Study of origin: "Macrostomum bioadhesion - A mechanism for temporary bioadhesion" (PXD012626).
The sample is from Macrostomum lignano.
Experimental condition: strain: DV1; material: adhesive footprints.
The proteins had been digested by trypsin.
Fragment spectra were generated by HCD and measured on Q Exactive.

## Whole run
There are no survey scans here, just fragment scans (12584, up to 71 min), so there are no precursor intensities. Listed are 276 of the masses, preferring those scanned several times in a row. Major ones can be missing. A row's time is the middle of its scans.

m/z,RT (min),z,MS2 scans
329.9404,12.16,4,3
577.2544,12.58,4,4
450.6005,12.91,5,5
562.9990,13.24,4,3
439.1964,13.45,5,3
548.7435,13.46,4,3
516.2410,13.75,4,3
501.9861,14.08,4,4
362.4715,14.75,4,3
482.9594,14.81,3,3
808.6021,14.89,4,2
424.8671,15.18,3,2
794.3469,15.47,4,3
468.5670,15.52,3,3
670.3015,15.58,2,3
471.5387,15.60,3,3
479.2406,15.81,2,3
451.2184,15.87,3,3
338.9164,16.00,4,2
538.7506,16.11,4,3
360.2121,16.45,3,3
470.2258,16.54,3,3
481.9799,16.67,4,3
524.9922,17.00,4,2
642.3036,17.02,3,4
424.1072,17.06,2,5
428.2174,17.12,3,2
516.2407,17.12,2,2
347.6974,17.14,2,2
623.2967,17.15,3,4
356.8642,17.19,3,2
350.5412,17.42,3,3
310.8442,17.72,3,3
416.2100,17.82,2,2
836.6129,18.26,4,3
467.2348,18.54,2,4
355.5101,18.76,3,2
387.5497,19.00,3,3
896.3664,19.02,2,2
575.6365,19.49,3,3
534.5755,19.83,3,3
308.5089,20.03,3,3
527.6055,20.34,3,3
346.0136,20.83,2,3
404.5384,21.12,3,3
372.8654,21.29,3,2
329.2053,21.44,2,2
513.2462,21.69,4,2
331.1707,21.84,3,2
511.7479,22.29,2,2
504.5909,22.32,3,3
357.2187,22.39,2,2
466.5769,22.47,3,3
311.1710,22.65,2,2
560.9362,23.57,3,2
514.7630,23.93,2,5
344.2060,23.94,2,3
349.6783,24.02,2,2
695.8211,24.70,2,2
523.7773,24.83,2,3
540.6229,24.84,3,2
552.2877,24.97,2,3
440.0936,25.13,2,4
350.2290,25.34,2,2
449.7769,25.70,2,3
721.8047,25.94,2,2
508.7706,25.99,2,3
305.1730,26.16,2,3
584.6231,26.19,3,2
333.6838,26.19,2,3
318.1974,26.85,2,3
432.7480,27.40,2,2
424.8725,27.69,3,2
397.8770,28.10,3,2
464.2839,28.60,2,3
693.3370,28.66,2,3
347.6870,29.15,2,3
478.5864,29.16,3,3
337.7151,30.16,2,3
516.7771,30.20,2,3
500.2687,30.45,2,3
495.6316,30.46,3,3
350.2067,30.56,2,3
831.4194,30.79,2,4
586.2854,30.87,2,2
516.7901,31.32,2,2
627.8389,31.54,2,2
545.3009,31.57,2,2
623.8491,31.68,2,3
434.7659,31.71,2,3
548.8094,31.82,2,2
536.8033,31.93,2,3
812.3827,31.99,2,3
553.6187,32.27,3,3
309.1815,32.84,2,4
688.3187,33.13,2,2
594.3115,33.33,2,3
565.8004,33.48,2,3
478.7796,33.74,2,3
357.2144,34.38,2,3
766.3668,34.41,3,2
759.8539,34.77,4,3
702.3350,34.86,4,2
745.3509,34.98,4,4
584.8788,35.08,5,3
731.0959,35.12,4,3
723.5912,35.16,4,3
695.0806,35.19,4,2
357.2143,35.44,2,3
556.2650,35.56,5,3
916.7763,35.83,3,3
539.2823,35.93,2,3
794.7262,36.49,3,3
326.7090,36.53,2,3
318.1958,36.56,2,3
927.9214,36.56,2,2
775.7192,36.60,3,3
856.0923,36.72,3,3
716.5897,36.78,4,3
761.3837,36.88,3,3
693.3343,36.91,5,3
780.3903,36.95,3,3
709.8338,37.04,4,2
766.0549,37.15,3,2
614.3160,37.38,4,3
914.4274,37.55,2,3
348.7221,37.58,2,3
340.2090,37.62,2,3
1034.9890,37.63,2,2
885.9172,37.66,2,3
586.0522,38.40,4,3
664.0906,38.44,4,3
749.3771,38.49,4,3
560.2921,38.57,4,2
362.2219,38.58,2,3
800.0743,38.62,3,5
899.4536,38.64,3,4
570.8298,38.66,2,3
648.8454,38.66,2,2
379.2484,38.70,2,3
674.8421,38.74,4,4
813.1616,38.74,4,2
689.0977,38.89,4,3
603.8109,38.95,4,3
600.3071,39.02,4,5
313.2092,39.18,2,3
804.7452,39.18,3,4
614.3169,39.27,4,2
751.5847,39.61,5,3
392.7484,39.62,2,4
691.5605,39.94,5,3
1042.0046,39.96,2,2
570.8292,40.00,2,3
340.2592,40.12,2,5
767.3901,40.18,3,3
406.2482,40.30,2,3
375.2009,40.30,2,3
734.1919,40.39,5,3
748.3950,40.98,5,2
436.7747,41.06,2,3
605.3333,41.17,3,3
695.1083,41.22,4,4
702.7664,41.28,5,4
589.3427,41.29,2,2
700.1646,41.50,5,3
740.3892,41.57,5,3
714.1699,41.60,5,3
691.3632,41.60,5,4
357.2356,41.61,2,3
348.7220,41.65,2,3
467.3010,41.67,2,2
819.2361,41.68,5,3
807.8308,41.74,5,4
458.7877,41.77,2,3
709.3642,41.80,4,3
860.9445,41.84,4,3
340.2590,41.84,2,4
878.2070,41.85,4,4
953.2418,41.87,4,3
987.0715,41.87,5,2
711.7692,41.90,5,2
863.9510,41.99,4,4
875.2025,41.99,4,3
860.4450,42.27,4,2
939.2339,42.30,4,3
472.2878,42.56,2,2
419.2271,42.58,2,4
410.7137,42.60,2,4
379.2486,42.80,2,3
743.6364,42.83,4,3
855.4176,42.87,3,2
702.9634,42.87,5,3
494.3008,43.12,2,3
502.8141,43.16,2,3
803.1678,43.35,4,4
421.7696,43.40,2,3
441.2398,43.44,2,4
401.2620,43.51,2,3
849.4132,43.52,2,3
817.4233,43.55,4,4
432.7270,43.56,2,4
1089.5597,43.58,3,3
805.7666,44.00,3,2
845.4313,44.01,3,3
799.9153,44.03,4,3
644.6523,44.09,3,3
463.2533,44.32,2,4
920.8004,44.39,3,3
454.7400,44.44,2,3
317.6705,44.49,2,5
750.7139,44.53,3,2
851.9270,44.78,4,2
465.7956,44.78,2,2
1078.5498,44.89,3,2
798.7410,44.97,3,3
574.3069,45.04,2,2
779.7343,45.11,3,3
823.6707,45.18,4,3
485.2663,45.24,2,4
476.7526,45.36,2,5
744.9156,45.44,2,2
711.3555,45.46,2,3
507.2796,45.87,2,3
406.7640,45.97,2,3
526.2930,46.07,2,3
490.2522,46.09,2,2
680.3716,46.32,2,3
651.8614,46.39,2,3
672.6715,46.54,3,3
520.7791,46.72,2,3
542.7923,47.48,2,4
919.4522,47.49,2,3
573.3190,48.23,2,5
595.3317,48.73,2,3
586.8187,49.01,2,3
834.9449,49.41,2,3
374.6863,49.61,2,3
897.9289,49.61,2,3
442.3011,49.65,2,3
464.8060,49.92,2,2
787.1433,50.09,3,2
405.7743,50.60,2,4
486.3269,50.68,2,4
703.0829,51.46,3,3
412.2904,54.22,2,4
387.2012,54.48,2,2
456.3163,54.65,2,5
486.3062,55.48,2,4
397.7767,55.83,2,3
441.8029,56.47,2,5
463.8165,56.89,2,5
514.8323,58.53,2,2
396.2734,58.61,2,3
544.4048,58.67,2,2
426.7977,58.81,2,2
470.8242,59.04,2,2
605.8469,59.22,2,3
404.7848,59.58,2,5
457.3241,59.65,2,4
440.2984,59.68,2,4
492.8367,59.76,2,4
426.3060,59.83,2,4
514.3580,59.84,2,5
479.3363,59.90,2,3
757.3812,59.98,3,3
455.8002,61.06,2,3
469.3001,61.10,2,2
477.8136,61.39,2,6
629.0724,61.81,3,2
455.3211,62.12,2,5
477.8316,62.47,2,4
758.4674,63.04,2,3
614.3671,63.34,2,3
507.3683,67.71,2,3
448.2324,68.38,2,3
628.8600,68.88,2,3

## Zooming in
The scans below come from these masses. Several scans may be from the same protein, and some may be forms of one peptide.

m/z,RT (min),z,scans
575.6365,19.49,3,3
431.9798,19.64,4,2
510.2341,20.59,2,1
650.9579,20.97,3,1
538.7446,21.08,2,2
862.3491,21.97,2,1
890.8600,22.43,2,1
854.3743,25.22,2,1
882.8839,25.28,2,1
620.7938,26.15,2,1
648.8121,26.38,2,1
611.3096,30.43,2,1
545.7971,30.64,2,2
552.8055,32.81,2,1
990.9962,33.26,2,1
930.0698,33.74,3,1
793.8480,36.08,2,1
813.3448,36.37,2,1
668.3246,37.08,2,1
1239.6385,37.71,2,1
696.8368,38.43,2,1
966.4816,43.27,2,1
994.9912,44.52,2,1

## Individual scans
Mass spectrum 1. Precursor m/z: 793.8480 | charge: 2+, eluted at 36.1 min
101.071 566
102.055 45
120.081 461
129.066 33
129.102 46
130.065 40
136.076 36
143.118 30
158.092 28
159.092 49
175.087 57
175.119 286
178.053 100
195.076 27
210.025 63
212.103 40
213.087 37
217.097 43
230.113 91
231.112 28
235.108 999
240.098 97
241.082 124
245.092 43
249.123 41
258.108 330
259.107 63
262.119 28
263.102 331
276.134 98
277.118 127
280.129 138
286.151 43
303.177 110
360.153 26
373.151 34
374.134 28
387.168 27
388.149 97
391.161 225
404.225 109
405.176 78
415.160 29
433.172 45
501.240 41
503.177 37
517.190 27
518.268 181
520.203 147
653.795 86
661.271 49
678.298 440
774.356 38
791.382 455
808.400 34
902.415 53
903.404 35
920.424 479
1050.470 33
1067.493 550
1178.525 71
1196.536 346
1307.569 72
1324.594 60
Assignments: 101.071 imm Q, 102.055 imm E, 120.081 imm F, 158.092 y1-NH3, 175.119 y1, 212.103 int. TQ-H2O, 230.113 int. TQ, 235.108 a2, 240.098 int. QE-H2O, 245.092 b2-H2O, 249.123 int. EF-CO, 258.108 int. QE, 259.107 int. EF-H2O, 263.102 b2, 276.134 int. FQ, 277.118 int. EF, 286.151 y2-NH3, 303.177 y2, 373.151 b3-H2O, 374.134 b3-NH3, 387.168 int. FQE-H2O, 391.161 b3, 404.225 y3, 405.176 int. FQE, 501.240 y4-NH3, 503.177 b4-NH3, 518.268 y4, 520.203 b4, 653.795 y10-H2O^2, 661.271 y5-NH3, 678.298 y5, 774.356 y6-NH3, 791.382 y6, 902.415 y7-H2O, 903.404 y7-NH3, 920.424 y7, 1050.470 y8-NH3, 1067.493 y8, 1178.525 y9-H2O, 1196.536 y9, 1307.569 y10-NH3, 1324.594 y10
Best match: DFQEFELC[Carbamidomethyl]NTQR
ID confidence: firm
From: SCO-spondin (BOX15_Mlig000138g1, A0A267FNX5)

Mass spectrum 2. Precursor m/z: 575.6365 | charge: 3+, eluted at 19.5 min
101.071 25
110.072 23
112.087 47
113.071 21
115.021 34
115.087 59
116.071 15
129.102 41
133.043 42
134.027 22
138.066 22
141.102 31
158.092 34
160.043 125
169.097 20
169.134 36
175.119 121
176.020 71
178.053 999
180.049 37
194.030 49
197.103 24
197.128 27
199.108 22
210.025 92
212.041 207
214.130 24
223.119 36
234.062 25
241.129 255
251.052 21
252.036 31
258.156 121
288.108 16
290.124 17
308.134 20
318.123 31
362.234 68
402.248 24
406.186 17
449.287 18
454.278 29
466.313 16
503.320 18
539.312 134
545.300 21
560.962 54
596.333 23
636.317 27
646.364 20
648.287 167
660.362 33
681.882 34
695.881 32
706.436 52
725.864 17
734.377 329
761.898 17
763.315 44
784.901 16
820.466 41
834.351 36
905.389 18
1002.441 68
Assignments: 101.071 imm Q, 112.087 imm R-NH3, 133.043 imm C(cam), 158.092 y1-NH3, 175.119 y1, 241.129 b2-NH3, 258.156 b2, 318.123 y2-NH3, 362.234 b6^2, 402.248 b7-NH3^2, 406.186 y3, 454.278 b4, 466.313 int. RPVL, 539.312 b10^2, 596.333 b12^2, 636.317 y12^2, 648.287 y6, 660.362 b13^2, 695.881 b14^2, 706.436 b6-NH3, 725.864 y14-NH3^2, 734.377 y14^2, 763.315 y7, 834.351 y8, 905.389 y9, 1002.441 y10
Best match: TRPVLRPAAN[Deamidated]GGQAC[Carbamidomethyl]R
ID confidence: firm
From: SCO-spondin (BOX15_Mlig000138g1, A0A267FNX5)

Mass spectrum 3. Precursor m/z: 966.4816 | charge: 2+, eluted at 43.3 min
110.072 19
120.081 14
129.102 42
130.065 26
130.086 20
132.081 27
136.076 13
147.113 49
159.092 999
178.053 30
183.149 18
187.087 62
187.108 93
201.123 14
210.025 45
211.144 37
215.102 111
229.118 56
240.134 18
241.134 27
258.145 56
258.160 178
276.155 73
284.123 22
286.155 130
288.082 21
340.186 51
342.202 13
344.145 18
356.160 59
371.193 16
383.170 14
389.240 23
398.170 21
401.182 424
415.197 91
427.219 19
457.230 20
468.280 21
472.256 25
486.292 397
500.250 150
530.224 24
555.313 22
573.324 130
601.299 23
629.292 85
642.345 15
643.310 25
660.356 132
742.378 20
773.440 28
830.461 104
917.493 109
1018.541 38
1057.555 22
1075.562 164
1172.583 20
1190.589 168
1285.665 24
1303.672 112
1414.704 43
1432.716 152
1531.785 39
Assignments: 129.102 y1-H2O, 130.086 y1-NH3, 147.113 y1, 159.092 imm W, 183.149 int. PL-CO, 187.108 a2, 201.123 int. LS, 211.144 int. PL, 215.102 b2, 229.118 int. VE, 258.145 y2-H2O, 258.160 int. VW-CO, 276.155 y2, 286.155 int. VW, 340.186 int. PLE, 342.202 int. VEL, 383.170 b3-H2O, 389.240 y3, 401.182 b3, 415.197 int. WVE, 427.219 int. SPLE, 457.230 int. VELD, 468.280 y4-H2O, 472.256 a4, 486.292 y4, 500.250 b4, 555.313 y5-H2O, 573.324 y5, 601.299 a5, 629.292 b5, 642.345 y6-H2O, 660.356 y6, 742.378 b6, 773.440 y7, 830.461 y8, 917.493 y9, 1018.541 y10, 1057.555 y11-H2O, 1075.562 y11, 1172.583 y12-H2O, 1190.589 y12, 1285.665 y13-H2O, 1303.672 y13, 1414.704 y14-H2O, 1432.716 y14, 1531.785 y15
Best match: DVWVELDGTSGLSSPLEK
ID confidence: firm
From: SCO-spondin (BOX15_Mlig000138g1, A0A267FNX5)

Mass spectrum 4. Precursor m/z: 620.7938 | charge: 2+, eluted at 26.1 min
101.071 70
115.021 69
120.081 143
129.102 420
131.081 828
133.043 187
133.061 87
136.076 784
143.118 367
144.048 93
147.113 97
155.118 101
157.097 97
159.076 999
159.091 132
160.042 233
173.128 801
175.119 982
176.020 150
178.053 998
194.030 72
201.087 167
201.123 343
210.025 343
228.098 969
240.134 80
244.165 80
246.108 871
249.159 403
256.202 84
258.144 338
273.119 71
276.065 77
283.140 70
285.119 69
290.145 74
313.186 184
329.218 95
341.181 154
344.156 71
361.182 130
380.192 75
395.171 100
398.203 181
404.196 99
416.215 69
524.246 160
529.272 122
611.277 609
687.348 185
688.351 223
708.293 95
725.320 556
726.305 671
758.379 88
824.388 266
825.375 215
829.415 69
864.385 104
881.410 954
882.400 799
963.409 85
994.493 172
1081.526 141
Assignments: 129.102 int. GV-CO, 131.081 a2, 136.076 imm Y, 157.097 int. GV, 159.076 b2, 173.128 int. SL-CO, 175.119 y1, 201.123 int. SL, 228.098 b3-H2O, 240.134 int. SLG-H2O, 246.108 b3, 258.144 int. SLG, 273.119 y2-NH3, 290.145 y2, 341.181 b4-H2O, 344.156 y3-NH3, 361.182 y3, 398.203 b5-H2O, 416.215 b5, 524.246 y4, 611.277 y5, 708.293 y6-NH3, 725.320 y6, 824.388 y7, 864.385 y8-NH3, 881.410 y8, 994.493 y9, 1081.526 y10
Best match: SASLGVNSYADR with an M+1 precursor
ID confidence: fair
Could also be: SASLGVN[Deamidated]SYADR (speculative)
From: SCO-spondin (BOX15_Mlig000138g1, A0A267FNX5)

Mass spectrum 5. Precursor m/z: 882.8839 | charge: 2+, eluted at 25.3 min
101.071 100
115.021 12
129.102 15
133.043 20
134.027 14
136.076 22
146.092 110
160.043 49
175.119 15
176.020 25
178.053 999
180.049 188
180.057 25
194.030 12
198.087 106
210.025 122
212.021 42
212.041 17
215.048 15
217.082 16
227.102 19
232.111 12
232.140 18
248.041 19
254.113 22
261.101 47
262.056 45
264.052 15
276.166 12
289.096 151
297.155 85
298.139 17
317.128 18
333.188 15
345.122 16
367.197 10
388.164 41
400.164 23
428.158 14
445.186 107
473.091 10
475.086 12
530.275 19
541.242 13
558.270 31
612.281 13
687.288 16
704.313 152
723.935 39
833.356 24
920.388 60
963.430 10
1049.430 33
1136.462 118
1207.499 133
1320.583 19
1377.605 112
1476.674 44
Assignments: 101.071 a1, 133.043 imm C(cam), 175.119 y1, 232.140 y2, 261.101 a2, 289.096 b2, 317.128 int. C[Carbamidomethyl]VG, 333.188 y3, 388.164 b3, 445.186 b4, 530.275 a5, 558.270 b5, 687.288 y6-NH3, 704.313 y6, 833.356 y7, 920.388 y8, 1049.430 y9, 1136.462 y10, 1207.499 y11, 1320.583 y12, 1377.605 y13, 1476.674 y14
Best match: [Carbamidomethyl]-AC[Carbamidomethyl]VGLASESEPC[Carbamidomethyl]NTGR
ID confidence: good
From: SCO-spondin (BOX15_Mlig000138g1, A0A267FNX5)

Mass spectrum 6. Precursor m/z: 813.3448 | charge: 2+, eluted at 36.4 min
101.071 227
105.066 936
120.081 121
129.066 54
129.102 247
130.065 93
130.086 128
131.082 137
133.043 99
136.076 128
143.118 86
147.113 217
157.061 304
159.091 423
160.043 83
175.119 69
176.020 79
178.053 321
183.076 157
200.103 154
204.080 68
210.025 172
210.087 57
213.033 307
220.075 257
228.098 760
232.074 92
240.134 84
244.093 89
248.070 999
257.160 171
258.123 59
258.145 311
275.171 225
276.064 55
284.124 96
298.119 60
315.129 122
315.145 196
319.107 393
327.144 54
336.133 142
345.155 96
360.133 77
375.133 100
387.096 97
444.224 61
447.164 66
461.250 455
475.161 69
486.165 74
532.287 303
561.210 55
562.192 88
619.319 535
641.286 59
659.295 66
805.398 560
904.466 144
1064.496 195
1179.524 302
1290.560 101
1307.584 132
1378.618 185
Assignments: 101.071 imm Q, 129.102 y1-H2O, 130.086 y1-NH3, 133.043 imm C(cam), 147.113 y1, 159.091 imm W, 200.103 int. AQ, 204.080 int. C[Carbamidomethyl]A-CO, 220.075 a2, 232.074 int. C[Carbamidomethyl]A, 244.093 int. QD, 248.070 b2, 257.160 y2-H2O, 258.123 int. AW, 258.145 y2-NH3, 275.171 y2, 276.064 int. DC[Carbamidomethyl], 315.129 int. AQD, 315.145 int. WQ, 319.107 b3, 327.144 int. WSA-H2O, 345.155 int. WSA, 360.133 int. C[Carbamidomethyl]AQ, 375.133 int. DC[Carbamidomethyl]V, 444.224 y3-NH3, 447.164 b4, 461.250 y3, 475.161 int. C[Carbamidomethyl]AQD, 532.287 y4, 561.210 int. DC[Carbamidomethyl]VW, 562.192 b5, 619.319 y5, 805.398 y6, 904.466 y7, 1064.496 y8, 1179.524 y9, 1290.560 y10-NH3, 1307.584 y10, 1378.618 y11
Best match: SC[Carbamidomethyl]AQDC[Carbamidomethyl]VWSAWQK
ID confidence: firm
From: SCO-spondin (BOX15_Mlig000138g1, A0A267FNX5)

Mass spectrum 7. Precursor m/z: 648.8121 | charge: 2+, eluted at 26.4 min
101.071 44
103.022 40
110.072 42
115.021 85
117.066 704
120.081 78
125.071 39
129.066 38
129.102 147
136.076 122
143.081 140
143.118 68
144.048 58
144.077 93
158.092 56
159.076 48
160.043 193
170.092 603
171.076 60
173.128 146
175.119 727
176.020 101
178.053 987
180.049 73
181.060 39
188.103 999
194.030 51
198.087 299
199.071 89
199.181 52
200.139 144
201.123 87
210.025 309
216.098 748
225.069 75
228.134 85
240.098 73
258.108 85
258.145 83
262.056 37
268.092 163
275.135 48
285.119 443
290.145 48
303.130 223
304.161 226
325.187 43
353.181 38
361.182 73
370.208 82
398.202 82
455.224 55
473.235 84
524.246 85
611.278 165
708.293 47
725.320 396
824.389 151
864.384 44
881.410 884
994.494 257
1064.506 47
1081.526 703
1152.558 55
Assignments: 117.066 a1, 136.076 imm Y, 158.092 y1-NH3, 159.076 int. AS, 173.128 int. SL-CO, 175.119 y1, 188.103 a2, 198.087 b2-H2O, 201.123 int. SL, 216.098 b2, 258.145 int. SLG, 275.135 a3, 285.119 b3-H2O, 290.145 y2, 303.130 b3, 361.182 y3, 398.202 b4-H2O, 455.224 b5-H2O, 473.235 b5, 524.246 y4, 611.278 y5, 708.293 y6-NH3, 725.320 y6, 824.389 y7, 864.384 y8-NH3, 881.410 y8, 994.494 y9, 1064.506 y10-NH3, 1081.526 y10, 1152.558 y11
Best match: [Carbamidomethyl]-SASLGVNSYADR
ID confidence: fair
From: SCO-spondin (BOX15_Mlig000138g1, A0A267FNX5), if the peptide is right

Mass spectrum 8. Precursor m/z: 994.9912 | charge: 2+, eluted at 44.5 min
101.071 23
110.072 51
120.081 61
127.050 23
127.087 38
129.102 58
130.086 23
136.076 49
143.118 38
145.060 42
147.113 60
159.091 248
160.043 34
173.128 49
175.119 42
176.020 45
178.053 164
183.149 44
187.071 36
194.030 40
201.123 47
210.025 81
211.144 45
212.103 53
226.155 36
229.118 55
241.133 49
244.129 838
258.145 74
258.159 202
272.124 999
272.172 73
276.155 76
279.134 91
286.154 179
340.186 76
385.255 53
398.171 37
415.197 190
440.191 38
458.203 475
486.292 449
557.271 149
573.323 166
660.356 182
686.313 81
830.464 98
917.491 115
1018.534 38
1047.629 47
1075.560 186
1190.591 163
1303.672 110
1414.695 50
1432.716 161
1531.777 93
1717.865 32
Relative to scan 3, the neutral mass is about 57.02 Da heavier. The peaks in common include scan 3's y8, y9, y10, y11, y12, y13, y14 and y15. Moved by the same mass: scan 3's b2 to 272.124, b3 to 458.203, b4 to 557.271, b5 to 686.313.
Assignments: 129.102 y1-H2O, 130.086 y1-NH3, 145.060 a1, 147.113 y1, 159.091 imm W, 173.128 int. LS-CO, 183.149 int. PL-CO, 201.123 int. LS, 211.144 int. PL, 229.118 int. VE, 244.129 a2, 258.145 y2-H2O, 258.159 int. VW-CO, 272.124 b2, 276.155 y2, 286.154 int. VW, 340.186 int. PLE, 415.197 int. WVE, 440.191 b3-H2O, 458.203 b3, 486.292 y4, 557.271 b4, 573.323 y5, 660.356 y6, 686.313 b5, 830.464 y8, 917.491 y9, 1018.534 y10, 1075.560 y11, 1190.591 y12, 1303.672 y13, 1414.695 y14-H2O, 1432.716 y14, 1531.777 y15, 1717.865 y16
Best match: [Carbamidomethyl]-DVWVELDGTSGLSSPLEK
ID confidence: fair
From: SCO-spondin (BOX15_Mlig000138g1, A0A267FNX5), if the peptide is right

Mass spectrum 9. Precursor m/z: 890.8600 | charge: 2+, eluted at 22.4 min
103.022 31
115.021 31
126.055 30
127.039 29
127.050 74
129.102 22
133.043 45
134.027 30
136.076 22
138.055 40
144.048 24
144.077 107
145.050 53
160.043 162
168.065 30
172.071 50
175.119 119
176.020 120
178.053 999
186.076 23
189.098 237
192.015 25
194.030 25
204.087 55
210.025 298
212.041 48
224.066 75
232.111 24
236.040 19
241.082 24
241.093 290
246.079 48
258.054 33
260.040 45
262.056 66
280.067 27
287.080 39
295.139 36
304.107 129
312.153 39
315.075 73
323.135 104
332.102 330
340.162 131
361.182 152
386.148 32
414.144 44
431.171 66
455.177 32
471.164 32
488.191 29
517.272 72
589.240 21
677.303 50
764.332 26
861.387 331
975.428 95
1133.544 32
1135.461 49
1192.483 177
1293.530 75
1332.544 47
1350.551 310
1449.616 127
Assignments: 133.043 imm C(cam), 144.077 a1, 172.071 b1, 175.119 y1, 304.107 a2, 315.075 b2-NH3, 332.102 b2, 361.182 y3, 414.144 b3-NH3, 431.171 b3, 471.164 b4-NH3, 488.191 b4, 517.272 y5, 589.240 b5, 677.303 y6, 764.332 y7, 861.387 y8, 975.428 y9, 1135.461 y10, 1192.483 y11, 1293.530 y12, 1332.544 y13-H2O, 1350.551 y13, 1449.616 y14
Best match: [Carbamidomethyl]-NC[Carbamidomethyl]VGTGC[Carbamidomethyl]NPSC[Carbamidomethyl]GVGER
ID confidence: good
From: SCO-spondin (BOX15_Mlig000138g1, A0A267FNX5)

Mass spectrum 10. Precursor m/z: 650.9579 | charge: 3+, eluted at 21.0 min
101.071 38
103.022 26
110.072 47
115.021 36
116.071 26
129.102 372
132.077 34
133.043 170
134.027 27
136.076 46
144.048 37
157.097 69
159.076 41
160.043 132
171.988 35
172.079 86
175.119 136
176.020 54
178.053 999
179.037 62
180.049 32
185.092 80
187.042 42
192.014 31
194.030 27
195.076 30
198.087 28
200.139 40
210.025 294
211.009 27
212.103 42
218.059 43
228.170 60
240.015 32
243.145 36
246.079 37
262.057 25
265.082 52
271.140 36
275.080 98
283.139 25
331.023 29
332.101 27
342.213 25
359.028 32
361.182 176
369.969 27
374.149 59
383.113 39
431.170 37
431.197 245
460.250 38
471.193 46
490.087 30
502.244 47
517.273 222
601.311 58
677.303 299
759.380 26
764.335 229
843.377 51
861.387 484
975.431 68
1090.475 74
Against scan 9, the neutral mass is about 170.15 Da heavier. Recurring here: that scan's y1, y3, y5, y6, y7, y8 and y9. Moved by the same mass: scan 9's b1 to 342.213 (b3 here), b2 to 502.244 (b4 here), b3 to 601.311 (b5 here), b5 to 759.380 (b7 here).
Assignments: 133.043 imm C(cam), 175.119 y1, 228.170 b2, 332.101 int. GC[Carbamidomethyl]N, 342.213 b3, 361.182 y3, 374.149 int. NC[Carbamidomethyl]V, 431.170 int. NC[Carbamidomethyl]VG, 431.197 y8^2, 460.250 y4, 502.244 b4, 517.273 y5, 601.311 b5, 677.303 y6, 759.380 b7, 764.335 y7, 843.377 y8-H2O, 861.387 y8, 975.431 y9, 1090.475 b10
Best match: VKNC[Carbamidomethyl]VGTGC[Carbamidomethyl]NPSC[Carbamidomethyl]GVGER
ID confidence: firm
From: SCO-spondin (BOX15_Mlig000138g1, A0A267FNX5)

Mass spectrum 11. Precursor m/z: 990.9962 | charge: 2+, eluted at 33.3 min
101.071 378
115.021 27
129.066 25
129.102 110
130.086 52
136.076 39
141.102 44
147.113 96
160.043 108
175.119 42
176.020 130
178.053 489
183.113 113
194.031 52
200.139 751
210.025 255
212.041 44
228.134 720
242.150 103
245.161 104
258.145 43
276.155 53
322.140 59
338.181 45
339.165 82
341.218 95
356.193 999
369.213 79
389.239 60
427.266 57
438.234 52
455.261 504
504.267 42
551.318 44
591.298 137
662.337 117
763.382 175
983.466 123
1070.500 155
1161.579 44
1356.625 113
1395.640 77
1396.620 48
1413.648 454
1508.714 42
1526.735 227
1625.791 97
Assignments: 101.071 imm Q, 129.102 y1-H2O, 130.086 y1-NH3, 136.076 imm Y, 147.113 y1, 200.139 a2, 228.134 b2, 242.150 int. IQ, 258.145 y2-H2O, 276.155 y2, 322.140 int. GYT, 338.181 b3-H2O, 339.165 b3-NH3, 341.218 int. IQV, 356.193 b3, 389.239 y3, 427.266 a4, 438.234 b4-NH3, 455.261 b4, 504.267 y4, 551.318 b5-NH3, 591.298 y5, 662.337 y6, 763.382 y7, 983.466 y9, 1070.500 y10, 1356.625 y13, 1395.640 y14-H2O, 1396.620 y14-NH3, 1413.648 y14, 1508.714 y15-H2O, 1526.735 y15, 1625.791 y16
Best match: NIQVIGGTQSGYTASDLEK
ID confidence: firm
From: SCO-spondin (BOX15_Mlig000138g1, A0A267FNX5)

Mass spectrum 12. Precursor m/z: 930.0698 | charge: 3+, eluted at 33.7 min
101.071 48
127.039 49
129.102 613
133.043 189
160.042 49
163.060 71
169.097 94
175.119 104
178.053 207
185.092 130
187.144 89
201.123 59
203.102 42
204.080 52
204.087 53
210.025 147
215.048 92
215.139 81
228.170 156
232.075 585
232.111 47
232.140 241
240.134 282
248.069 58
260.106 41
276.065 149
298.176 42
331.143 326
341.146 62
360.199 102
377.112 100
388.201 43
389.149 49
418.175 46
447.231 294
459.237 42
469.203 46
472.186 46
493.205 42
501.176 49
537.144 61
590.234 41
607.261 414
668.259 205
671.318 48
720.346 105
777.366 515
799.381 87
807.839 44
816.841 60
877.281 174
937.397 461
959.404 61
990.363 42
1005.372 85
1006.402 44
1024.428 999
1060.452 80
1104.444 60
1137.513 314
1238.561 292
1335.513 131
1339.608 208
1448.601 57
Assignments: 101.071 imm Q, 133.043 imm C(cam), 175.119 y1, 185.092 int. TT-H2O, 187.144 int. LT-CO, 201.123 int. LS, 203.102 int. TT, 204.080 a2, 215.139 int. LT, 228.170 int. VK, 232.075 b2, 232.111 int. C[Carbamidomethyl]V-CO, 232.140 y2, 248.069 int. SC[Carbamidomethyl], 260.106 int. C[Carbamidomethyl]V, 276.065 int. C[Carbamidomethyl]D, 331.143 b3, 341.146 int. PDQ, 360.199 y3, 377.112 int. TC[Carbamidomethyl]D, 388.201 int. C[Carbamidomethyl]VK, 389.149 int. C[Carbamidomethyl]DL, 418.175 int. LSC[Carbamidomethyl]G, 447.231 y4, 459.237 b4, 469.203 y8^2, 501.176 int. PDQC[Carbamidomethyl], 537.144 int. C[Carbamidomethyl]TC[Carbamidomethyl]D, 590.234 y5-NH3, 607.261 y5, 668.259 b11^2, 671.318 b6, 720.346 y6, 777.366 y7, 799.381 b7, 816.841 b14-H2O^2, 937.397 y8, 959.404 b8, 1024.428 y9, 1060.452 b9, 1137.513 y10, 1238.561 y11, 1335.513 b11, 1339.608 y12, 1448.601 b12
Best match: AC[Carbamidomethyl]VKPDQC[Carbamidomethyl]TC[Carbamidomethyl]DLTTLSC[Carbamidomethyl]GLC[Carbamidomethyl]SQGR with an M+1 precursor
ID confidence: firm
From: SCO-spondin (BOX15_Mlig000138g1, A0A267FNX5)

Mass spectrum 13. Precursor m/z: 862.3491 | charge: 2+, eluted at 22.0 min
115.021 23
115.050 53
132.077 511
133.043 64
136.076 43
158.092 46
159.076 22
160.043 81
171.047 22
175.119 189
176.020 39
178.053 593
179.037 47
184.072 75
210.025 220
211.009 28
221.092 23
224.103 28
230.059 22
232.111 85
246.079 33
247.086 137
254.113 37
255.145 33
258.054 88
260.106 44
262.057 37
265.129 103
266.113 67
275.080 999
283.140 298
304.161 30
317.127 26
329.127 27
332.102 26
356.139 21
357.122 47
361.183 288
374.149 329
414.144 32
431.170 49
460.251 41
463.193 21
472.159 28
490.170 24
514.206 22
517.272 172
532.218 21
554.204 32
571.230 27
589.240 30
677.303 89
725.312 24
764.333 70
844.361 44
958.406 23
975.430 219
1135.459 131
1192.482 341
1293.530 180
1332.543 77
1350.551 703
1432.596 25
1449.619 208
Relative to scan 9, the neutral mass is about 57.02 Da lighter. Recurring here: that scan's y6, y7, y9, y10, y11, y12, y13 and y14. Moved by the same mass: scan 9's b2 to 275.080, b3 to 374.149, b4 to 431.170, b5 to 532.218.
Assignments: 133.043 imm C(cam), 158.092 y1-NH3, 159.076 int. GT, 175.119 y1, 232.111 int. C[Carbamidomethyl]V-CO, 247.086 a2, 258.054 b2-NH3, 260.106 int. C[Carbamidomethyl]V, 275.080 b2, 304.161 y2, 317.127 int. C[Carbamidomethyl]VG, 332.102 int. GC[Carbamidomethyl]N, 356.139 b3-H2O, 357.122 b3-NH3, 361.183 y3, 374.149 b3, 414.144 b4-NH3, 431.170 b4, 460.251 y4, 514.206 b5-H2O, 517.272 y5, 532.218 b5, 571.230 b6-H2O, 589.240 b6, 677.303 y6, 725.312 y14^2, 764.333 y7, 844.361 y8-NH3, 958.406 y9-NH3, 975.430 y9, 1135.459 y10, 1192.482 y11, 1293.530 y12, 1332.543 y13-H2O, 1350.551 y13, 1432.596 y14-NH3, 1449.619 y14
Best match: NC[Carbamidomethyl]VGTGC[Carbamidomethyl]NPSC[Carbamidomethyl]GVGER
ID confidence: firm
From: SCO-spondin (BOX15_Mlig000138g1, A0A267FNX5)

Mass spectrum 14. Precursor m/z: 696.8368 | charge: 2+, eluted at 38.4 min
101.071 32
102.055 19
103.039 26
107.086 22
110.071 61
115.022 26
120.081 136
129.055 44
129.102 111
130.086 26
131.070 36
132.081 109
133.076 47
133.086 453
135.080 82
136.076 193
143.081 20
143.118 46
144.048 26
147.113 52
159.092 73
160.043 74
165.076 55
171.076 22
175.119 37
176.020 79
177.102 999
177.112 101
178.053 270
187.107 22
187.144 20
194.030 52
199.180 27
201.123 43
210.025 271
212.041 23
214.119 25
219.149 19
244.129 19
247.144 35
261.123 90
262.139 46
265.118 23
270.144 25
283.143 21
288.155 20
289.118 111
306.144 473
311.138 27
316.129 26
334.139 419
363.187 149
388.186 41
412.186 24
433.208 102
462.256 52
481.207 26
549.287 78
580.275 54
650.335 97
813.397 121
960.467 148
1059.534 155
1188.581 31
Assignments: 102.055 imm E, 120.081 imm F, 129.102 y1-H2O, 130.086 y1-NH3, 136.076 imm Y, 147.113 y1, 177.102 a1, 187.107 int. SV, 201.123 int. VT, 219.149 int. VF-CO, 244.129 y2-H2O, 247.144 int. VF, 262.139 y2, 265.118 int. YT, 270.144 int. TSV-H2O, 283.143 int. FY-CO, 288.155 int. TSV, 306.144 a2, 311.138 int. FY, 316.129 b2-H2O, 334.139 b2, 363.187 y3, 412.186 int. FYT, 433.208 b3, 462.256 y4, 549.287 y5, 580.275 b4, 650.335 y6, 813.397 y7, 960.467 y8, 1059.534 y9, 1188.581 y10
Best match: [Carbamidomethyl]-FEVFYTSVTDK
ID confidence: fair
From: SCO-spondin (BOX15_Mlig000138g1, A0A267FNX5), if the peptide is right

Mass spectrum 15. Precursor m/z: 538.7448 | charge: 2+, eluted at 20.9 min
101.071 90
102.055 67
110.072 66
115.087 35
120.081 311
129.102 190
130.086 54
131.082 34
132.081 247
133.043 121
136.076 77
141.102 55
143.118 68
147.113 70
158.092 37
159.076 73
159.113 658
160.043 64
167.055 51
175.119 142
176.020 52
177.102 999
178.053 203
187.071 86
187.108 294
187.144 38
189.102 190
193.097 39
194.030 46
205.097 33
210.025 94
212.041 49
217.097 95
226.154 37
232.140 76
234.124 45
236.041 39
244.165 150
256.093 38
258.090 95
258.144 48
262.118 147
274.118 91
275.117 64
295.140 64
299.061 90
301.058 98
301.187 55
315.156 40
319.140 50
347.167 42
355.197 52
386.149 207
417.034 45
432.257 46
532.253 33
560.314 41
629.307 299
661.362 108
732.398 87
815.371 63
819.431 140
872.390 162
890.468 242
Assignments: 101.071 imm Q, 102.055 imm E, 120.081 imm F, 129.102 y1-H2O, 130.086 y1-NH3, 133.043 imm C(cam), 147.113 y1, 177.102 a1, 205.097 b1, 226.154 y2-H2O, 234.124 a2, 244.165 y2, 262.118 b2, 315.156 y5^2, 319.140 b3, 355.197 y3-NH3, 386.149 int. PC[Carbamidomethyl]Q, 532.253 y4, 629.307 y5, 815.371 y7, 872.390 y8
Best match: [Carbamidomethyl]-FGGEPC[Carbamidomethyl]QPK
ID confidence: fair
From: SCO-spondin (BOX15_Mlig000138g1, A0A267FNX5), if the peptide is right

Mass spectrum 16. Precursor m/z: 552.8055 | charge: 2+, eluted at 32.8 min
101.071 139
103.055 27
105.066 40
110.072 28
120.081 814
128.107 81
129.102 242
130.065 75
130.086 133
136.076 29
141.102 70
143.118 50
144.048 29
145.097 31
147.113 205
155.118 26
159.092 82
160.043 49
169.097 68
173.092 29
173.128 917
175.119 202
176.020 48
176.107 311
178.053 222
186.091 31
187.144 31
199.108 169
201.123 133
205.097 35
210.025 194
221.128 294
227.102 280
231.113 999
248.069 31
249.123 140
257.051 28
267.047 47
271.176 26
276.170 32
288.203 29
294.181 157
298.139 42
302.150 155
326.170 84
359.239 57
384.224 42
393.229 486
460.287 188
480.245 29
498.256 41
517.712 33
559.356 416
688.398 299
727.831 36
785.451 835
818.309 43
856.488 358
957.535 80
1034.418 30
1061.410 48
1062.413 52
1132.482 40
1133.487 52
Assignments: 120.081 imm F, 141.102 int. AP-CO, 145.097 int. TA-CO, 169.097 int. AP, 173.092 int. TA, 173.128 int. VT-CO, 175.119 y1, 199.108 int. PE-CO, 201.123 int. VT, 221.128 a2, 227.102 int. PE, 231.113 b2-H2O, 249.123 b2, 271.176 y2-NH3, 288.203 y2, 298.139 int. APE, 302.150 b3-H2O, 326.170 int. PEV, 359.239 y3, 384.224 y7-H2O^2, 393.229 y7^2, 460.287 y4, 498.256 int. PEVTA, 559.356 y5, 688.398 y6, 785.451 y7, 856.488 y8, 957.535 y9
Best match: FTAPEVTAIR
ID confidence: firm
From: SCO-spondin (BOX15_Mlig000138g1, A0A267FNX5)

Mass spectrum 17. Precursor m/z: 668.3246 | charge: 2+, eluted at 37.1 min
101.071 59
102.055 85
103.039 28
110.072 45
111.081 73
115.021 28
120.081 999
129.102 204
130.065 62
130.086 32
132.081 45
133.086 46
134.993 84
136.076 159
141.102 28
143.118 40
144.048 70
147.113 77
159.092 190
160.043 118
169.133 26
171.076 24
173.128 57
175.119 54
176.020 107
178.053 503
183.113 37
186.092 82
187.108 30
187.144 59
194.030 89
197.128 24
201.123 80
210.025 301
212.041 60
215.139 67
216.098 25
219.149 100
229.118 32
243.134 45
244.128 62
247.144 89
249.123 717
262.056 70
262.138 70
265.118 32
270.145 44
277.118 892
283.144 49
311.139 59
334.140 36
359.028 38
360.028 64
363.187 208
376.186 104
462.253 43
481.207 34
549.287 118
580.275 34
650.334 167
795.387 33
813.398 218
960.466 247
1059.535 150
Assignments: 102.055 imm E, 120.081 imm F, 129.102 y1-H2O, 130.086 y1-NH3, 136.076 imm Y, 147.113 y1, 173.128 int. VT-CO, 183.113 int. VT-H2O, 187.108 int. SV, 201.123 int. VT, 219.149 int. VF-CO, 229.118 int. EV, 244.128 y2-H2O, 247.144 int. VF, 249.123 a2, 262.138 y2, 265.118 int. YT, 277.118 b2, 283.144 int. FY-CO, 311.139 int. FY, 363.187 y3, 376.186 b3, 462.253 y4, 549.287 y5, 650.334 y6, 795.387 y7-H2O, 813.398 y7, 960.466 y8, 1059.535 y9
Best match: FEVFYTSVTDK
ID confidence: firm
From: SCO-spondin (BOX15_Mlig000138g1, A0A267FNX5)

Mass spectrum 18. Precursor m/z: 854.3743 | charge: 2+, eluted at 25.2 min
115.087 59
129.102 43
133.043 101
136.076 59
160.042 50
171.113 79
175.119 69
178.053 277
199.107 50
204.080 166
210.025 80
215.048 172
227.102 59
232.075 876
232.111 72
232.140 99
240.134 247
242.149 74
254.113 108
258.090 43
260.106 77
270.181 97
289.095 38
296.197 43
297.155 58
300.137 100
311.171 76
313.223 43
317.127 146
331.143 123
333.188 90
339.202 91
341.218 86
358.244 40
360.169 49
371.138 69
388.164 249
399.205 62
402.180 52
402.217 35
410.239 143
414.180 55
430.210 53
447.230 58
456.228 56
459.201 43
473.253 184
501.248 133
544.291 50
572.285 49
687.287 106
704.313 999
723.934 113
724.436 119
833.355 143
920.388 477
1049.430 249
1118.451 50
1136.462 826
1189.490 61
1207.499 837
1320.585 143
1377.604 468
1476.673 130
Against scan 5, this peptide measures about 57.02 Da lighter. Recurring here: that scan's y7, y8, y9, y10, y11, y12, y13 and y14. Moved by the same mass: scan 5's b2 to 232.075, b3 to 331.143, b4 to 388.164, b5 to 501.248.
Assignments: 133.043 imm C(cam), 171.113 int. GL, 175.119 y1, 199.107 int. EP-CO, 204.080 a2, 227.102 int. EP, 232.075 b2, 232.111 int. C[Carbamidomethyl]V-CO, 232.140 y2, 242.149 int. GLA, 258.090 int. PC[Carbamidomethyl], 260.106 int. C[Carbamidomethyl]V, 270.181 int. VGL, 317.127 int. C[Carbamidomethyl]VG, 331.143 b3, 333.188 y3, 341.218 int. VGLA, 360.169 a4, 388.164 b4, 430.210 int. C[Carbamidomethyl]VGL, 447.230 y4, 473.253 a5, 501.248 b5, 544.291 a6, 572.285 b6, 687.287 y6-NH3, 704.313 y6, 833.355 y7, 920.388 y8, 1049.430 y9, 1118.451 y10-H2O, 1136.462 y10, 1189.490 y11-H2O, 1207.499 y11, 1320.585 y12, 1377.604 y13, 1476.673 y14
Best match: AC[Carbamidomethyl]VGLASESEPC[Carbamidomethyl]NTGR
ID confidence: firm
From: SCO-spondin (BOX15_Mlig000138g1, A0A267FNX5)

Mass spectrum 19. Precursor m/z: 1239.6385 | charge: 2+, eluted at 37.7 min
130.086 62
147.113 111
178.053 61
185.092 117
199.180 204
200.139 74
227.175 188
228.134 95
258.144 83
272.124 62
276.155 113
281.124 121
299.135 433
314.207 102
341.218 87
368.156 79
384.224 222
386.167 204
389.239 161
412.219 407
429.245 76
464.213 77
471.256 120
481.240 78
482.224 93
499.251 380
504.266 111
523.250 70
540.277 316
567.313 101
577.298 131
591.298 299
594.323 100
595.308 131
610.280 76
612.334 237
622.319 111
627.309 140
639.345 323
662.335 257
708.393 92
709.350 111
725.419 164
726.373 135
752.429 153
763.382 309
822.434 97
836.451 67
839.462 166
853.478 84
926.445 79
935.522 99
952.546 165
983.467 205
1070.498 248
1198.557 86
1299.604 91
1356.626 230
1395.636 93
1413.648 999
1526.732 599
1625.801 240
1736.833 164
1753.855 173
Against scan 11, this peptide measures about 497.28 Da heavier. Shared peaks include that scan's y6, y7, y9, y10, y13, y14, y15 and y16. Moved by the same mass: that scan's b2 to 725.419 (b7 here), b3 to 853.478 (b8 here), b4 to 952.546 (b9 here).
Assignments: 130.086 y1-NH3, 147.113 y1, 185.092 int. SP, 199.180 a2, 200.139 int. NI-CO, 227.175 b2, 228.134 int. NI, 258.144 y2-H2O, 272.124 int. SPS, 276.155 y2, 281.124 int. PSN-H2O, 299.135 int. PSN, 314.207 b3, 341.218 int. IQV, 386.167 int. SPSN, 389.239 y3, 412.219 int. PSNI, 504.266 y4, 540.277 int. PSNIQ, 591.298 y5, 594.323 b6-H2O, 595.308 b6-NH3, 612.334 b6, 639.345 int. PSNIQV, 662.335 y6, 708.393 b7-NH3, 725.419 b7, 763.382 y7, 836.451 b8-NH3, 853.478 b8, 926.445 y8, 935.522 b9-NH3, 952.546 b9, 983.467 y9, 1070.498 y10, 1198.557 y11, 1299.604 y12, 1356.626 y13, 1395.636 y14-H2O, 1413.648 y14, 1526.732 y15, 1625.801 y16, 1736.833 y17-NH3, 1753.855 y17
Best match: IISPSNIQVIGGTQSGYTASDLEK
ID confidence: firm
From: SCO-spondin (BOX15_Mlig000138g1, A0A267FNX5)

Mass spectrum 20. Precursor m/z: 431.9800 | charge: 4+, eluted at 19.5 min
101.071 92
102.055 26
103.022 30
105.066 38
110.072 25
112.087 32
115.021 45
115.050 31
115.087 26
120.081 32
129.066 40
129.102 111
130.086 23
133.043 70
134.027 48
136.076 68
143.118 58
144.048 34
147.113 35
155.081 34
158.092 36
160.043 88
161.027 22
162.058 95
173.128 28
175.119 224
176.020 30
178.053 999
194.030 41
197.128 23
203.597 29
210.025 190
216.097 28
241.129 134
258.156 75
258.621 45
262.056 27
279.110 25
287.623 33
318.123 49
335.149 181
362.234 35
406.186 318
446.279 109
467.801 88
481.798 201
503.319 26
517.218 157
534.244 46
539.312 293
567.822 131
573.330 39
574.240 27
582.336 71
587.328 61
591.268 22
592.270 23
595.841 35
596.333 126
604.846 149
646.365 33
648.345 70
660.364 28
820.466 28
Same neutral mass as scan 2, at another charge and at about the same time. Shared peaks include scan 2's b2, b6^2, b10^2, b12^2, b13^2, y1 and y3.
Assignments: 101.071 imm Q, 112.087 imm R-NH3, 115.050 int. GG, 133.043 imm C(cam), 158.092 y1-NH3, 175.119 y1, 197.128 int. PV, 203.597 y3^2, 241.129 b2-NH3, 258.156 b2, 287.623 y5-NH3^2, 318.123 y2-NH3, 335.149 y2, 362.234 b6^2, 406.186 y3, 446.279 b8^2, 481.798 b9^2, 517.218 y4-NH3, 534.244 y4, 539.312 b10^2, 567.822 b11^2, 574.240 y5-NH3, 587.328 b12-H2O^2, 591.268 y5, 596.333 b12^2, 660.364 b13^2
Best match: TRPVLRPAAN[Deamidated]GGQAC[Carbamidomethyl]R
ID confidence: firm
From: SCO-spondin (BOX15_Mlig000138g1, A0A267FNX5)

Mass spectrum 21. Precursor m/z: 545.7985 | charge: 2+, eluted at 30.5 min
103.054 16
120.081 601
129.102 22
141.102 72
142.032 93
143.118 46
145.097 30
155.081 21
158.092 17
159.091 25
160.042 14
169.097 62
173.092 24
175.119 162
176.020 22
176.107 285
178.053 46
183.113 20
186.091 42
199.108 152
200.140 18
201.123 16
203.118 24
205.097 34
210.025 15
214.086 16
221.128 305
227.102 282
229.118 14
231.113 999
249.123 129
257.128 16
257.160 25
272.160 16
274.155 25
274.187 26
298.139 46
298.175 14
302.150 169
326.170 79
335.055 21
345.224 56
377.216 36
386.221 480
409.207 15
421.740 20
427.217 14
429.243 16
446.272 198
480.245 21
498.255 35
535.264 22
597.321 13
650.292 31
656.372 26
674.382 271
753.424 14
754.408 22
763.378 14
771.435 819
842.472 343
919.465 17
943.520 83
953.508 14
Assignments: 120.081 imm F, 141.102 int. AP-CO, 145.097 int. TA-CO, 155.081 int. TA-H2O, 158.092 y1-NH3, 169.097 int. AP, 173.092 int. TA, 175.119 y1, 183.113 int. VT-H2O, 199.108 int. PE-CO, 201.123 int. VT, 221.128 a2, 227.102 int. PE, 231.113 b2-H2O, 249.123 b2, 257.160 y2-NH3, 272.160 int. VTA, 274.187 y2, 298.139 int. APE, 302.150 b3-H2O, 326.170 int. PEV, 345.224 y3, 377.216 y7-H2O^2, 386.221 y7^2, 421.740 y8^2, 427.217 int. PEVT, 429.243 y4-NH3, 446.272 y4, 498.255 int. PEVTA, 597.321 int. PEVTAV, 656.372 y6-H2O, 674.382 y6, 753.424 y7-H2O, 754.408 y7-NH3, 771.435 y7, 842.472 y8, 943.520 y9
Best match: FTAPEVTAVR
ID confidence: firm
From: SCO-spondin (BOX15_Mlig000138g1, A0A267FNX5)
Probably co-isolated: LDKPYTGVIDC[Carbamidomethyl]TVR, 3+, precursor 546.28. Ions: 229.118 b2, 535.264 y4, 650.292 y5, 763.378 y6, 919.465 y8

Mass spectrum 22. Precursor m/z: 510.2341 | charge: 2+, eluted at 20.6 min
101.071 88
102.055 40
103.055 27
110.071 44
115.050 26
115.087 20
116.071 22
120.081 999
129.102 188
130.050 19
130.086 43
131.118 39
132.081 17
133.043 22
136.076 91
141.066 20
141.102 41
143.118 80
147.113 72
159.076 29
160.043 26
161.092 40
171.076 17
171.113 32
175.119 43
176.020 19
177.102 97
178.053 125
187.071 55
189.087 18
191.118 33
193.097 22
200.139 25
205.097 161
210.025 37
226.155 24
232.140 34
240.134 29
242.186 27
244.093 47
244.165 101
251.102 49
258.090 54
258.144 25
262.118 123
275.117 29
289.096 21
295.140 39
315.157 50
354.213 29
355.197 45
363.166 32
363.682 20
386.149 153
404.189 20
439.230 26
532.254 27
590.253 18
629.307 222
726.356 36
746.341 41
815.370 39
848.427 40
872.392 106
Assignments: 101.071 imm Q, 102.055 imm E, 115.050 int. GG, 120.081 imm F, 129.102 y1-H2O, 130.086 y1-NH3, 133.043 imm C(cam), 147.113 y1, 159.076 int. GE-CO, 177.102 a2, 187.071 int. GE, 205.097 b2, 226.155 y2-H2O, 244.093 int. GGE, 244.165 y2, 258.090 int. PC[Carbamidomethyl], 262.118 b3, 289.096 int. C[Carbamidomethyl]Q, 315.157 y5^2, 354.213 y3-H2O, 355.197 y3-NH3, 386.149 int. PC[Carbamidomethyl]Q, 532.254 y4, 629.307 y5, 815.370 y7, 872.392 y8
Best match: FGGEPC[Carbamidomethyl]QPK
ID confidence: firm
From: SCO-spondin (BOX15_Mlig000138g1, A0A267FNX5)

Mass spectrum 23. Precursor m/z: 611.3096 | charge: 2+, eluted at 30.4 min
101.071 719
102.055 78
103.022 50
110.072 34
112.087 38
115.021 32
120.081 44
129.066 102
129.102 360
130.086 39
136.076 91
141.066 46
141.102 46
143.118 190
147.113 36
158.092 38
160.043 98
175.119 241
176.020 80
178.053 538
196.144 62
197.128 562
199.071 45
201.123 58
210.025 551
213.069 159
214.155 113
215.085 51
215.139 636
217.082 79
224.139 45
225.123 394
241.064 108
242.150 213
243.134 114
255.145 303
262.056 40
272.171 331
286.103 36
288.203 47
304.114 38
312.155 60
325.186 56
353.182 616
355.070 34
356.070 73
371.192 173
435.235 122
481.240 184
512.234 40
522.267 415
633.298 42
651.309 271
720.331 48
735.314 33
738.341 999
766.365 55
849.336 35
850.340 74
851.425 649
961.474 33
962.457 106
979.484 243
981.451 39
Assignments: 101.071 imm Q, 102.055 a1, 112.087 imm R-NH3, 136.076 imm Y, 158.092 y1-NH3, 175.119 y1, 199.071 int. SE-H2O, 201.123 int. LS, 214.155 int. LQ-CO, 215.139 a2, 217.082 int. SE, 225.123 b2-H2O, 242.150 int. LQ, 243.134 b2, 255.145 y2-NH3, 272.171 y2, 286.103 int. SES-H2O, 304.114 int. SES, 353.182 b3-H2O, 371.192 b3, 435.235 y3, 481.240 y8-H2O^2, 522.267 y4, 633.298 y5-H2O, 651.309 y5, 720.331 y6-H2O, 738.341 y6, 851.425 y7, 961.474 y8-H2O, 962.457 y8-NH3, 979.484 y8
Best match: ELQLSESYPR
ID confidence: firm
From: SCO-spondin (BOX15_Mlig000138g1, A0A267FNX5)

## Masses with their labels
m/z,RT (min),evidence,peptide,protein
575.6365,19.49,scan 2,TRPVLRPAAN[Deamidated]GGQAC[Carbamidomethyl]R,SCO-spondin (A0A267FNX5)
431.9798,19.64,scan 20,TRPVLRPAAN[Deamidated]GGQAC[Carbamidomethyl]R,SCO-spondin (A0A267FNX5)
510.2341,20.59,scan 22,FGGEPC[Carbamidomethyl]QPK,SCO-spondin (A0A267FNX5)
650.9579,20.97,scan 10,VKNC[Carbamidomethyl]VGTGC[Carbamidomethyl]NPSC[Carbamidomethyl]GVGER,SCO-spondin (A0A267FNX5)
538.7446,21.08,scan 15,[Carbamidomethyl]-FGGEPC[Carbamidomethyl]QPK (uncertain),"SCO-spondin (A0A267FNX5), if the peptide is right"
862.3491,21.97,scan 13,NC[Carbamidomethyl]VGTGC[Carbamidomethyl]NPSC[Carbamidomethyl]GVGER,SCO-spondin (A0A267FNX5)
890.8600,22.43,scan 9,[Carbamidomethyl]-NC[Carbamidomethyl]VGTGC[Carbamidomethyl]NPSC[Carbamidomethyl]GVGER,SCO-spondin (A0A267FNX5)
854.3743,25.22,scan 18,AC[Carbamidomethyl]VGLASESEPC[Carbamidomethyl]NTGR,SCO-spondin (A0A267FNX5)
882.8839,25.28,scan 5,[Carbamidomethyl]-AC[Carbamidomethyl]VGLASESEPC[Carbamidomethyl]NTGR,SCO-spondin (A0A267FNX5)
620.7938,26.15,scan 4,SASLGVNSYADR with an M+1 precursor (uncertain),SCO-spondin (A0A267FNX5)
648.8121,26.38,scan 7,[Carbamidomethyl]-SASLGVNSYADR (uncertain),"SCO-spondin (A0A267FNX5), if the peptide is right"
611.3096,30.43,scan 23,ELQLSESYPR,SCO-spondin (A0A267FNX5)
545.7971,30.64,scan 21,FTAPEVTAVR,SCO-spondin (A0A267FNX5)
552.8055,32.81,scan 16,FTAPEVTAIR,SCO-spondin (A0A267FNX5)
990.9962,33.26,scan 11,NIQVIGGTQSGYTASDLEK,SCO-spondin (A0A267FNX5)
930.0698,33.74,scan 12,AC[Carbamidomethyl]VKPDQC[Carbamidomethyl]TC[Carbamidomethyl]DLTTLSC[Carbamidomethyl]GLC[Carbamidomethyl]SQGR with an M+1 precursor,SCO-spondin (A0A267FNX5)
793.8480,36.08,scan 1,DFQEFELC[Carbamidomethyl]NTQR,SCO-spondin (A0A267FNX5)
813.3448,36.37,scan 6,SC[Carbamidomethyl]AQDC[Carbamidomethyl]VWSAWQK,SCO-spondin (A0A267FNX5)
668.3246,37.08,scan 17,FEVFYTSVTDK,SCO-spondin (A0A267FNX5)
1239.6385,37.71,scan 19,IISPSNIQVIGGTQSGYTASDLEK,SCO-spondin (A0A267FNX5)
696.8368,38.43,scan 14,[Carbamidomethyl]-FEVFYTSVTDK (uncertain),"SCO-spondin (A0A267FNX5), if the peptide is right"
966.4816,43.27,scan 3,DVWVELDGTSGLSSPLEK,SCO-spondin (A0A267FNX5)
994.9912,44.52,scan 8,[Carbamidomethyl]-DVWVELDGTSGLSSPLEK (uncertain),"SCO-spondin (A0A267FNX5), if the peptide is right"

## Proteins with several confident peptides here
- Scans 1, 2, 3, 4, 5, 6, 9, 10, 11, 12, 13, 16, 17, 18, 19, 20, 21, 22 and 23: 16 peptides of SCO-spondin (BOX15_Mlig000138g1, A0A267FNX5). These scans cover residues 2311-2322, 2590-2613, 2662-2671, 2716-2726, 3376-3385, 4161-4188, 4258-4278, 4387-4410, 4462-4477, 4662-4679, 4682-4697 and 4805-4817 of its 5093 residues. Scans 7, 8, 14 and 15 may belong here too.